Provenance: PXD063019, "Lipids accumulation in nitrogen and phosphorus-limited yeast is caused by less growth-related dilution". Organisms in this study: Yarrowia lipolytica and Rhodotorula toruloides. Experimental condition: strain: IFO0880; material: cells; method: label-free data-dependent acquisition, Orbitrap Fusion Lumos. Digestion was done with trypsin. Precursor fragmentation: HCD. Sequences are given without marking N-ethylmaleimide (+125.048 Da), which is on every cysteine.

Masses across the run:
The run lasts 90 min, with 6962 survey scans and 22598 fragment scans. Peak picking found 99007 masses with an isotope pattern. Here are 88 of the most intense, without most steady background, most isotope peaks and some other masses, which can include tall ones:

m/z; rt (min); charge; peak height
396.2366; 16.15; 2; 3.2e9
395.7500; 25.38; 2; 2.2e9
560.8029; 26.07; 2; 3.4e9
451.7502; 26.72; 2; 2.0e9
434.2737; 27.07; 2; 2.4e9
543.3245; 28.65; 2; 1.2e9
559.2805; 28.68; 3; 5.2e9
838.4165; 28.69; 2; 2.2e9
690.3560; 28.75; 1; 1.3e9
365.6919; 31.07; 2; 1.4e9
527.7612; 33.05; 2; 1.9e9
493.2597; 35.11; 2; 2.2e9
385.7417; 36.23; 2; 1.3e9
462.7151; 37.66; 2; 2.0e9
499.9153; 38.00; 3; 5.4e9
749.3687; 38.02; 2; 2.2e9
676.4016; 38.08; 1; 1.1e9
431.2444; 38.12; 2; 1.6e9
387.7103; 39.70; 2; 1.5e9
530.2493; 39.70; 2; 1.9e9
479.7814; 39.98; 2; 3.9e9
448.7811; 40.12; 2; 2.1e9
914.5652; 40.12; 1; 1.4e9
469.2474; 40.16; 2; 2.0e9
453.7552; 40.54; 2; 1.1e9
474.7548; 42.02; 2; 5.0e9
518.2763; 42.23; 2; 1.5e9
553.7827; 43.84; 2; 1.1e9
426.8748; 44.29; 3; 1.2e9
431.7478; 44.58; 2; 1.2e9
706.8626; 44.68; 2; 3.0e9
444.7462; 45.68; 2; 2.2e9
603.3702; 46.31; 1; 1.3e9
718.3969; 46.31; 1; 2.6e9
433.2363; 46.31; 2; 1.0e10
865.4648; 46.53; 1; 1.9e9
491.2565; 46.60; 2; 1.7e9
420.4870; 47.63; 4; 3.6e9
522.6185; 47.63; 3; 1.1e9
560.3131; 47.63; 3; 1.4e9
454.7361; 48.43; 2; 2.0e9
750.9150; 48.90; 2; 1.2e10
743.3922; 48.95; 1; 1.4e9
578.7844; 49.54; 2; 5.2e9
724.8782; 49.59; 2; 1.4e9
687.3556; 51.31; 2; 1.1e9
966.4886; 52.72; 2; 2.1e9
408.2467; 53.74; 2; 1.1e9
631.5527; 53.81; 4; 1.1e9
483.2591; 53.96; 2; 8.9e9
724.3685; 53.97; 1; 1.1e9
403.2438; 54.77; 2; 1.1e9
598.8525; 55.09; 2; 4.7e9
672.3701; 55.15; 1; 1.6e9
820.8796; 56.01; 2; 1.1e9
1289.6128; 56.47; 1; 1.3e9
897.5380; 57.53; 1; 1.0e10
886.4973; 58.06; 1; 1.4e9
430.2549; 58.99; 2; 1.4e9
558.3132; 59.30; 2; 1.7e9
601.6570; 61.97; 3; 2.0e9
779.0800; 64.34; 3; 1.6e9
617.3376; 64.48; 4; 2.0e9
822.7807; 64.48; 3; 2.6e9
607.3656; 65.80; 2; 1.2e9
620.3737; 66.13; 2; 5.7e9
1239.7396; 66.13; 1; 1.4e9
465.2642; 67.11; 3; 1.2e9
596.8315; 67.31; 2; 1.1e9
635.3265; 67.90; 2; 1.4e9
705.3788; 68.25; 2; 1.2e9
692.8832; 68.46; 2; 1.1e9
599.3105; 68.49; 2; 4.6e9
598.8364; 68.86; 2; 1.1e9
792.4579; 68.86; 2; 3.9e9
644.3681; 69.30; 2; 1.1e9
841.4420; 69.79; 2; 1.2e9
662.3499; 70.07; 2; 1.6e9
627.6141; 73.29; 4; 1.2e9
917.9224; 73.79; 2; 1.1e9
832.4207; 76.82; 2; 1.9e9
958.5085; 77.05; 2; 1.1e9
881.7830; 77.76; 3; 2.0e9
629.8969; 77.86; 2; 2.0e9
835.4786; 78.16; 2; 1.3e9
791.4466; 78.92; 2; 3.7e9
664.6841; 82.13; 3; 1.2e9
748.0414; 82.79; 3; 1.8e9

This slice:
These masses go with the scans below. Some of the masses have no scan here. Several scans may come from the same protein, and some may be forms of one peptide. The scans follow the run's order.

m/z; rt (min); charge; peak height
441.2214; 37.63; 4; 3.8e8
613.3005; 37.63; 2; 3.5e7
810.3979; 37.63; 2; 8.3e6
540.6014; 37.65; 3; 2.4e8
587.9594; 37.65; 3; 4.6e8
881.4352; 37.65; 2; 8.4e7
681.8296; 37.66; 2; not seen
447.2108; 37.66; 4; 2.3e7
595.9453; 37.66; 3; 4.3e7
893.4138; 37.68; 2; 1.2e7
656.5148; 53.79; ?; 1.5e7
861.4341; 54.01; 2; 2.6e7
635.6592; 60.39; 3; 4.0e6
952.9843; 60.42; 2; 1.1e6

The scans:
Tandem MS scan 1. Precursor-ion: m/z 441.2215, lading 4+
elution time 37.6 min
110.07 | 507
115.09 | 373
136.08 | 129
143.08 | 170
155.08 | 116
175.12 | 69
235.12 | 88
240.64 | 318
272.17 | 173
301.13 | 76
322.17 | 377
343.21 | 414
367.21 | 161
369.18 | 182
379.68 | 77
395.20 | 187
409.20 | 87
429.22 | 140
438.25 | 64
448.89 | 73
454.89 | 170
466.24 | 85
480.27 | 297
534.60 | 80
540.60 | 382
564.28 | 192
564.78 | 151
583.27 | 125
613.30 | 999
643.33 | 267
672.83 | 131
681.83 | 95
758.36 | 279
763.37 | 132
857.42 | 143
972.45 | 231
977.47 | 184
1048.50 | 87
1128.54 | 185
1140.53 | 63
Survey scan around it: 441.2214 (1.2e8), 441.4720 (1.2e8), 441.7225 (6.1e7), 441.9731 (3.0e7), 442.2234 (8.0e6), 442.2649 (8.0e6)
Ions assigned:
ion	m/z
y1	175.12
y2	272.17
y3	343.21
y4	480.27
y4(2+)	240.64
y5	643.33
y5(2+)	322.17
y6	758.36
y6(2+)	379.68
y7	857.42
y7(2+)	429.22
y8	972.45
y10	1128.54
y10(2+)	564.78
y11(2+)	613.30
y11(3+)	409.20
y12(2+)	681.83
y12(3+)	454.89
y15(3+)	540.60
y16(3+)	564.28
b2	143.08
y12-H2O(2+)	672.83
a2	115.09
int. PG	155.08
int. HP	235.12
int. YH	301.13
int. PGVD	369.18
int. GSIH	395.20
int. PGVDVD	583.27
imm H	110.07
imm Y	136.08
Proposed peptides:
1. AAGSIHPGVDVDYHAPR | confident
From: Small subunit of acetolactate synthase-domain containing protein (FGENESH: predicted gene_11.97, A0A0K3CMP7)

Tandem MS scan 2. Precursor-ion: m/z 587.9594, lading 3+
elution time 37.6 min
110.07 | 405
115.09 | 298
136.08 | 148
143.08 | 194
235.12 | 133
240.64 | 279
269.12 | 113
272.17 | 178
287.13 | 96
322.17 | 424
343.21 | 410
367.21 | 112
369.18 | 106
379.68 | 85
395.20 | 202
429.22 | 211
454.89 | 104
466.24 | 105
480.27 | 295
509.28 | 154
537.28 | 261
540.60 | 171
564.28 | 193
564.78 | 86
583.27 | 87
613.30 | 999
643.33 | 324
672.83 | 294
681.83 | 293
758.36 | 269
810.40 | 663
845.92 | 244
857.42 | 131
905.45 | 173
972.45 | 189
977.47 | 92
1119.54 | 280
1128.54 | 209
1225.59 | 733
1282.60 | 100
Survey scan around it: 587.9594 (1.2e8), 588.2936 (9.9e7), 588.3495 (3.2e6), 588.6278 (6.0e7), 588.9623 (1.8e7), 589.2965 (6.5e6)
Same neutral mass as scan 1, at another charge and at about the same time. Recurring here: scan 1's y7(2+), y8, y10, y10(2+), y11(2+), y12(2+), y15(3+) and y16(3+).
Ions assigned:
ion	m/z
y2	272.17
y3	343.21
y4	480.27
y4(2+)	240.64
y5	643.33
y5(2+)	322.17
y6	758.36
y6(2+)	379.68
y7	857.42
y7(2+)	429.22
y8	972.45
y10	1128.54
y10(2+)	564.78
y11	1225.59
y11(2+)	613.30
y12(2+)	681.83
y15(2+)	810.40
y15(3+)	540.60
y16(2+)	845.92
y16(3+)	564.28
b2	143.08
b4	287.13
b6	537.28
b10	905.45
b12	1119.54
b13	1282.60
y12-H2O(2+)	672.83
b4-H2O	269.12
a2	115.09
a6	509.28
int. HP	235.12
int. PGVD	369.18
int. GSIH	395.20
int. PGVDVD	583.27
imm H	110.07
imm Y	136.08
Proposed peptides:
1. AAGSIHPGVDVDYHAPR | confident
From: Small subunit of acetolactate synthase-domain containing protein (FGENESH: predicted gene_11.97, A0A0K3CMP7)

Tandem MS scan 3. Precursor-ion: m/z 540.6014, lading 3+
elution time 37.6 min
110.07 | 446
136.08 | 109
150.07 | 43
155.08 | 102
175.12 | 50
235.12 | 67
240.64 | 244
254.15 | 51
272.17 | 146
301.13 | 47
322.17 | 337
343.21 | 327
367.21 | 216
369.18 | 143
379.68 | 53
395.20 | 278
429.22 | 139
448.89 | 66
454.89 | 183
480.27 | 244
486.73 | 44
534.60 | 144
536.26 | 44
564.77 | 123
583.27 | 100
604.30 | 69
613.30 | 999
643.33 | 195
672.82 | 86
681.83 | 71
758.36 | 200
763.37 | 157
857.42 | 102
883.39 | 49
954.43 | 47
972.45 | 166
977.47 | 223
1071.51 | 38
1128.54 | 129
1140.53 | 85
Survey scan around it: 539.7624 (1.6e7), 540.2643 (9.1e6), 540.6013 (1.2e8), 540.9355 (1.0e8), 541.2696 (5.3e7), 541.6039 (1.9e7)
Compared with scan 2, the neutral mass is about 142.07 Da lighter. The two peak together, so the shorter may have broken off the longer in the ion source. Shared peaks include that scan's y6(2+), y7, y7(2+), y8, y10, y10(2+), y11(2+) and y12(2+). Shifted by that mass: scan 2's b6 to 395.20 (b4 here), b10 to 763.37 (b8 here), b12 to 977.47 (b10 here), b13 to 1140.53 (b11 here).
Ions assigned:
ion	m/z
y1	175.12
y2	272.17
y3	343.21
y4	480.27
y4(2+)	240.64
y5	643.33
y5(2+)	322.17
y6	758.36
y6(2+)	379.68
y7	857.42
y7(2+)	429.22
y8	972.45
y8(2+)	486.73
y9	1071.51
y9(2+)	536.26
y10	1128.54
y10(2+)	564.77
y11(2+)	613.30
y12(2+)	681.83
y12(3+)	454.89
b4	395.20
b8	763.37
b10	977.47
b11	1140.53
y11-H2O(2+)	604.30
y12-H2O(2+)	672.82
a4	367.21
precursor-H2O(3+)	534.60
int. PG	155.08
int. HP	235.12
int. PGV	254.15
int. YH	301.13
int. PGVD	369.18
int. PGVDVD	583.27
imm H	110.07
imm Y	136.08
Proposed peptides:
1. GSIHPGVDVDYHAPR | confident
From: Small subunit of acetolactate synthase-domain containing protein (FGENESH: predicted gene_11.97, A0A0K3CMP7)

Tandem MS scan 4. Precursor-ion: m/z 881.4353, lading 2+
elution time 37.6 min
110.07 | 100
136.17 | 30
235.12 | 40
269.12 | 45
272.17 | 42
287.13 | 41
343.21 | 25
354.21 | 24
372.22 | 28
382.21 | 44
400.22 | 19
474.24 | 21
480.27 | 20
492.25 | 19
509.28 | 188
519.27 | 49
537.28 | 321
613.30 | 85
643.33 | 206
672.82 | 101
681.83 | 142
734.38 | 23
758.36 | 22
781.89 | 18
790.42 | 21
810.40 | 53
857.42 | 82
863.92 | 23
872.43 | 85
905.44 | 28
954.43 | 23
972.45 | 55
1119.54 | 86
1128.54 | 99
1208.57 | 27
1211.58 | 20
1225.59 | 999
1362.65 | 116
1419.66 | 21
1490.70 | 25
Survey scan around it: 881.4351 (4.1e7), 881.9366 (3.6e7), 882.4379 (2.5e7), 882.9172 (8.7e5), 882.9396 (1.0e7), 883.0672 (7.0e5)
Same neutral mass as scan 2, at another charge and at about the same time. Shared peaks include scan 2's y6, y7, y8, y10, y11, y11(2+), y12(2+) and y15(2+).
Ions assigned:
ion	m/z
y2	272.17
y3	343.21
y4	480.27
y5	643.33
y6	758.36
y7	857.42
y8	972.45
y10	1128.54
y11	1225.59
y11(2+)	613.30
y12	1362.65
y12(2+)	681.83
y14(2+)	781.89
y15(2+)	810.40
b4	287.13
b5	400.22
b6	537.28
b9	790.42
b10	905.44
b12	1119.54
b14	1419.66
b15	1490.70
y11-NH3	1208.57
y12-H2O(2+)	672.82
b4-H2O	269.12
b5-H2O	382.21
b6-H2O	519.27
a5	372.22
a6	509.28
precursor-H2O(2+)	872.43
int. HP	235.12
imm H	110.07
Proposed peptides:
1. AAGSIHPGVDVDYHAPR | confident
From: Small subunit of acetolactate synthase-domain containing protein (FGENESH: predicted gene_11.97, A0A0K3CMP7)

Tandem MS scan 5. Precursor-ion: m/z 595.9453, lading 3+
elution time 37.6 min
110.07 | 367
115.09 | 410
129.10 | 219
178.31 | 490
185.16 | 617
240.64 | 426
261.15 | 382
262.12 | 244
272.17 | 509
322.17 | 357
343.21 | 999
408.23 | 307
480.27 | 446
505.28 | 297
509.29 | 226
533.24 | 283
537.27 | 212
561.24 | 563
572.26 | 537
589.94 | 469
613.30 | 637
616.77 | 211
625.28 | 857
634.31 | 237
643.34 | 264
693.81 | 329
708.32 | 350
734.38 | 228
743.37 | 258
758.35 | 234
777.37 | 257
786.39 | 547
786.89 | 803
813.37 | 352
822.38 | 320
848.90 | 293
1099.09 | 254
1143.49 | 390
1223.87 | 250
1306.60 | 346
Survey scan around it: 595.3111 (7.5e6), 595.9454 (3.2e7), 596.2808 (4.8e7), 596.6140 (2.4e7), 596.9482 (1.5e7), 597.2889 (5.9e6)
Relative to scan 1, this peptide measures about 23.96 Da heavier. Shared peaks include scan 1's y2, y3, y4, y4(2+), y5, y5(2+) and y6. Moved by the same mass, divided by the ion's charge: scan 1's y11(2+) to 625.28, y12(2+) to 693.81.
Ions assigned:
ion	m/z
y2	272.17
y3	343.21
y4	480.27
y4(2+)	240.64
y5	643.34
y5(2+)	322.17
y6	758.35
y11(2+)	625.28
y12(2+)	693.81
y15(2+)	822.38
b6	537.27
b12	1143.49
b12(2+)	572.26
y11-NH3(2+)	616.77
y15-H2O(2+)	813.37
y16-H2O(2+)	848.90
a2	115.09
a6	509.29
precursor-H2O(3+)	589.94
imm H	110.07
Proposed peptides:
1. AAGSIHPGVDVDYHAPR with an aluminium ion in place of three protons (+23.958 Da) (unlocalised) | probable
From: Small subunit of acetolactate synthase-domain containing protein (FGENESH: predicted gene_11.97, A0A0K3CMP7)

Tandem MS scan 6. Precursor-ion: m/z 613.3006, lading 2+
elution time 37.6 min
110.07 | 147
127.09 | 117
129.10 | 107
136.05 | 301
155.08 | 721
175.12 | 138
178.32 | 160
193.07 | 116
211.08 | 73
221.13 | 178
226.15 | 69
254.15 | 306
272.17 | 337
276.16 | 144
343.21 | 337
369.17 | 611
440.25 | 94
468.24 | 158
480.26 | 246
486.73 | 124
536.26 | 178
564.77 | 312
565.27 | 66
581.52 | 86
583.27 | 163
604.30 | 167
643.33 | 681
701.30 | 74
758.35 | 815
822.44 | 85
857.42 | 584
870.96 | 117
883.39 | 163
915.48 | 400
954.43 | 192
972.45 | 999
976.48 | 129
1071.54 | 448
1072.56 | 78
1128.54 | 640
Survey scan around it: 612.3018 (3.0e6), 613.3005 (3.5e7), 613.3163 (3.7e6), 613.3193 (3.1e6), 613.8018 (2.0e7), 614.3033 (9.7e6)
Relative to scan 3, this peptide measures about 394.20 Da lighter. The two peak together, so the shorter may have broken off the longer in the ion source. Recurring here: scan 3's y5, y6, y7, y8, y8(2+), y9(2+), y10 and y10(2+). Shifted by that mass: scan 3's b8 to 369.17 (b4 here), b10 to 583.27 (b6 here).
Ions assigned:
ion	m/z
y1	175.12
y2	272.17
y3	343.21
y4	480.26
y5	643.33
y6	758.35
y7	857.42
y8	972.45
y8(2+)	486.73
y9(2+)	536.26
y10	1128.54
y10(2+)	564.77
b2	155.08
b3	254.15
b4	369.17
b5	468.24
b6	583.27
b8	883.39
b9	954.43
b6-H2O	565.27
a2	127.09
a3	226.15
a5	440.25
precursor-H2O(2+)	604.30
imm H	110.07
Proposed peptides:
1. PGVDVDYHAPR | confident
From: Small subunit of acetolactate synthase-domain containing protein (FGENESH: predicted gene_11.97, A0A0K3CMP7)

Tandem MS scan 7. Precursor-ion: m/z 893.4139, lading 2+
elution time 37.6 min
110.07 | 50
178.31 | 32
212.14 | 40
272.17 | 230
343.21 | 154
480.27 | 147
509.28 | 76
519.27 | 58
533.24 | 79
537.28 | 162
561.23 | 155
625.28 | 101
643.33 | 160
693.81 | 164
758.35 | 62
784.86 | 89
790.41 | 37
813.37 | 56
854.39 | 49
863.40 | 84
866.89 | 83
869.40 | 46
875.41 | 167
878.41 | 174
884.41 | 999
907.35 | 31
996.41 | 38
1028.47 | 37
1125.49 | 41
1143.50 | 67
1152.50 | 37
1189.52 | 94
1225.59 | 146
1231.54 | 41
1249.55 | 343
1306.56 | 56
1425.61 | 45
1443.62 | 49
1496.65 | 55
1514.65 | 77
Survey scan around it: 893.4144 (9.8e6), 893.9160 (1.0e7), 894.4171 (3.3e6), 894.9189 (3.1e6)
The same neutral mass as scan 5, at another charge and at about the same time. Shared peaks include scan 5's b12, y2, y3, y4, y5, y6, y11(2+) and y12(2+).
Ions assigned:
ion	m/z
y2	272.17
y3	343.21
y4	480.27
y5	643.33
y6	758.35
y8	996.41
y10	1152.50
y11	1249.55
y11(2+)	625.28
y12(2+)	693.81
b6	537.28
b9	790.41
b11	1028.47
b12	1143.50
b13	1306.56
b14	1443.62
b15	1514.65
y11-H2O	1231.54
y14-H2O(2+)	784.86
y15-H2O(2+)	813.37
b6-H2O	519.27
b12-H2O	1125.49
b14-H2O	1425.61
b15-H2O	1496.65
a6	509.28
precursor-H2O(2+)	884.41
imm H	110.07
Proposed peptides:
1. AAGSIHPGVDVDYHAPR plus an aluminium ion in place of three protons (+23.958 Da), site not determined | probable
From: Small subunit of acetolactate synthase-domain containing protein (FGENESH: predicted gene_11.97, A0A0K3CMP7)

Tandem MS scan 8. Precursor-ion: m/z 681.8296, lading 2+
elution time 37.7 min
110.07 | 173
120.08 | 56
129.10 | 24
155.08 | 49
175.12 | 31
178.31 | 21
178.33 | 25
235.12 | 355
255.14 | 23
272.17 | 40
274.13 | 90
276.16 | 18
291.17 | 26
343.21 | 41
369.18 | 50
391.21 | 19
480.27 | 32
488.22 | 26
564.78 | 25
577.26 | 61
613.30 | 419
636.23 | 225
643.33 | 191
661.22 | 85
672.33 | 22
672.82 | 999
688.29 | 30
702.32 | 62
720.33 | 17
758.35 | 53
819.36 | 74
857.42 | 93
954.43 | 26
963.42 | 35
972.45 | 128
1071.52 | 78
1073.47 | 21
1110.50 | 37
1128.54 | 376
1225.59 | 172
Relative to scan 6, this peptide measures about 137.06 Da heavier. Recurring here: scan 6's y3, y4, y5, y6, y7, y8, y10 and y10(2+). Shifted by that mass: scan 6's b3 to 391.21 (b4 here), b6 to 720.33 (b7 here).
Ions assigned:
ion	m/z
y1	175.12
y2	272.17
y3	343.21
y4	480.27
y5	643.33
y6	758.35
y7	857.42
y8	972.45
y9	1071.52
y10	1128.54
y10(2+)	564.78
y11	1225.59
y11(2+)	613.30
b2	235.12
b4	391.21
b7	720.33
y2-NH3	255.14
y8-H2O	954.43
b3-H2O	274.13
b5-H2O	488.22
b7-H2O	702.32
b10-H2O	1073.47
precursor-H2O(2+)	672.82
int. PG	155.08
int. PGVD	369.18
imm H	110.07
Proposed peptides:
1. HPGVDVDYHAPR | confident
From: Small subunit of acetolactate synthase-domain containing protein (FGENESH: predicted gene_11.97, A0A0K3CMP7)

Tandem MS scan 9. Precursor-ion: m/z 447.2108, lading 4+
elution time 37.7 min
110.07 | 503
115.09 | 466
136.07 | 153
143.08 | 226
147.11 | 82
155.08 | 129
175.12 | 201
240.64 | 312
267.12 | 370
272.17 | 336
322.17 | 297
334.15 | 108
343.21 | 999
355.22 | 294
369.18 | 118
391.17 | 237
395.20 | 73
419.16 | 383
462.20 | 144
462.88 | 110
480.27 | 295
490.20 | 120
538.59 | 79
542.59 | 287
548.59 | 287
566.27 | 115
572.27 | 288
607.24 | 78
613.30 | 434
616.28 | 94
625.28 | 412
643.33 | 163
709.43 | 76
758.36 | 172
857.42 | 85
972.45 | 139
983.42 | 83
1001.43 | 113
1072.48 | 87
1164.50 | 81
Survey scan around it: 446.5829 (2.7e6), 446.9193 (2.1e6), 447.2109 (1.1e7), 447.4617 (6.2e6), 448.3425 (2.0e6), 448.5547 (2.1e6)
Same neutral mass as scan 5, in a different charge state and at about the same time. Recurring here: that scan's y2, y3, y4, y4(2+), y5, y5(2+), y6 and y11(2+).
Ions assigned:
ion	m/z
y1	175.12
y2	272.17
y3	343.21
y4	480.27
y4(2+)	240.64
y5	643.33
y5(2+)	322.17
y6	758.36
y7	857.42
y11(2+)	625.28
y12(3+)	462.88
y15(3+)	548.59
y16(3+)	572.27
b2	143.08
y8-NH3(2+)	490.20
y11-H2O(2+)	616.28
a2	115.09
int. PG	155.08
int. GSIH	395.20
imm H	110.07
imm Y	136.07
Proposed peptides:
1. AAGSIHPGVDVDYHAPR with an aluminium ion in place of three protons (+23.958 Da); the site is not settled | probable
From: Small subunit of acetolactate synthase-domain containing protein (FGENESH: predicted gene_11.97, A0A0K3CMP7)

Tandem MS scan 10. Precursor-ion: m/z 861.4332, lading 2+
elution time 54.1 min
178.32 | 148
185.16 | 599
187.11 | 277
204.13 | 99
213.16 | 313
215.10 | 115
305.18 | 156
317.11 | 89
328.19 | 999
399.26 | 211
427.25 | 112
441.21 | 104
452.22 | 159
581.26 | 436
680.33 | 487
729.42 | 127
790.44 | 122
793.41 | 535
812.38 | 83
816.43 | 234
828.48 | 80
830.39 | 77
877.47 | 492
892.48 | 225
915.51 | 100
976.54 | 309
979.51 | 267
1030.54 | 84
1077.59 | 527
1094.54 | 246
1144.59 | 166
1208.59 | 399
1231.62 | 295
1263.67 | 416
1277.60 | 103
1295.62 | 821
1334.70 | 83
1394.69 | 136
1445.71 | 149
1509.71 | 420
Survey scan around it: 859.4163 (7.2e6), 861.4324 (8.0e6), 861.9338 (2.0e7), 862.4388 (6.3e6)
Ions assigned:
ion	m/z
y2	204.13
y3	305.18
y4	452.22
y5	581.26
y6	680.33
y7	793.41
y8	892.48
y9	979.51
y10	1094.54
y11	1208.59
y12	1295.62
y13	1394.69
y14	1509.71
b2	213.16
b3	328.19
b4	427.25
b8	830.39
y2-NH3	187.11
y7-CH4SO	729.42
y9-CH4SO	915.51
y10-CH4SO	1030.54
y11-CH4SO	1144.59
y12-CH4SO	1231.62
y12-H2O	1277.60
y14-CH4SO	1445.71
b8-H2O	812.38
a2	185.16
a4	399.26
int. VD	215.10
int. SND	317.11
Proposed peptides:
1. LVDVSNDSVIVEM[Oxidation]TGK | confident
From: Small subunit of acetolactate synthase-domain containing protein (FGENESH: predicted gene_11.97, A0A0K3CMP7)
Looks chimeric with: TTAGGAWTVSTTAAATVR/2 at m/z 861.44, with y8 790.44, y9 877.47, y10 976.54, y11 1077.59, y12 1263.67

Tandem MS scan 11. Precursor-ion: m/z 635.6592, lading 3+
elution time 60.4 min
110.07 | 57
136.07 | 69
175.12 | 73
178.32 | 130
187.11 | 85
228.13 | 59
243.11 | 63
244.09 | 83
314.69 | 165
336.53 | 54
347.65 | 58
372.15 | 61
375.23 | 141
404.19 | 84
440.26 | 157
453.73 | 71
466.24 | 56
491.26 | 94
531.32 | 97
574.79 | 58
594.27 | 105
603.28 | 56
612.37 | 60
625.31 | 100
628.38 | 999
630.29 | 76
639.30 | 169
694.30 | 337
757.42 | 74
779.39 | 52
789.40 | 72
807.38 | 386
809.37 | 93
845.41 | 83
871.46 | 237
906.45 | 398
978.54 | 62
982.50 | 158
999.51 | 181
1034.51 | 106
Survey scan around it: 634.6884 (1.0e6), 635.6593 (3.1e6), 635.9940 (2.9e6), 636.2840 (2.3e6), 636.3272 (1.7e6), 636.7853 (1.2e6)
Ions assigned:
ion	m/z
y1	175.12
y3	375.23
y5	531.32
y6	628.38
y6(2+)	314.69
y7	757.42
y8	871.46
y9	999.51
b4	466.24
b5	694.30
b5(2+)	347.65
b6	807.38
b6(2+)	404.19
b7	906.45
b7(2+)	453.73
b8	1034.51
b9(2+)	574.79
b10(2+)	639.30
y9-NH3	982.50
y9-H2O(2+)	491.26
b10-H2O(2+)	630.29
int. LN	228.13
int. QN	243.11
int. NE	244.09
imm H	110.07
Proposed peptides:
1. HTLNCLVQNEPGVLSR | confident
From: Small subunit of acetolactate synthase-domain containing protein (FGENESH: predicted gene_11.97, A0A0K3CMP7)

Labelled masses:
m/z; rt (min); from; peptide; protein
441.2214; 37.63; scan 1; AAGSIHPGVDVDYHAPR; Small subunit of acetolactate synthase-domain containing protein (A0A0K3CMP7)
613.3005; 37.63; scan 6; PGVDVDYHAPR; Small subunit of acetolactate synthase-domain containing protein (A0A0K3CMP7)
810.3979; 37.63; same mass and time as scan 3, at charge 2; GSIHPGVDVDYHAPR; Small subunit of acetolactate synthase-domain containing protein (A0A0K3CMP7)
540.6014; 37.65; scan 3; GSIHPGVDVDYHAPR; Small subunit of acetolactate synthase-domain containing protein (A0A0K3CMP7)
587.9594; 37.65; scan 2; AAGSIHPGVDVDYHAPR; Small subunit of acetolactate synthase-domain containing protein (A0A0K3CMP7)
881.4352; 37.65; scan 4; AAGSIHPGVDVDYHAPR; Small subunit of acetolactate synthase-domain containing protein (A0A0K3CMP7)
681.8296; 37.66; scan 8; HPGVDVDYHAPR; Small subunit of acetolactate synthase-domain containing protein (A0A0K3CMP7)
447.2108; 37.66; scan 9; AAGSIHPGVDVDYHAPR plus an aluminium ion in place of three protons (+23.958 Da), site not determined; Small subunit of acetolactate synthase-domain containing protein (A0A0K3CMP7)
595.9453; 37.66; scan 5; AAGSIHPGVDVDYHAPR and an aluminium ion in place of three protons (+23.958 Da), position not fixed by the fragments; Small subunit of acetolactate synthase-domain containing protein (A0A0K3CMP7)
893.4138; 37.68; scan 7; AAGSIHPGVDVDYHAPR + an aluminium ion in place of three protons (+23.958 Da) (site open); Small subunit of acetolactate synthase-domain containing protein (A0A0K3CMP7)
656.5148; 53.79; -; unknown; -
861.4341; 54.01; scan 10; LVDVSNDSVIVEM[Oxidation]TGK; Small subunit of acetolactate synthase-domain containing protein (A0A0K3CMP7)
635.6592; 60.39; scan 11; HTLNCLVQNEPGVLSR; Small subunit of acetolactate synthase-domain containing protein (A0A0K3CMP7)
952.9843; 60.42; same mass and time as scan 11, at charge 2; HTLNCLVQNEPGVLSR; Small subunit of acetolactate synthase-domain containing protein (A0A0K3CMP7)

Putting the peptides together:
- Scans 1, 2, 3, 4, 5, 6, 7, 8, 9, 10 and 11: 6 peptides of Small subunit of acetolactate synthase-domain containing protein (FGENESH: predicted gene_11.97, A0A0K3CMP7). These scans cover residues 108-123, 238-254 and 282-297 of its 357 residues.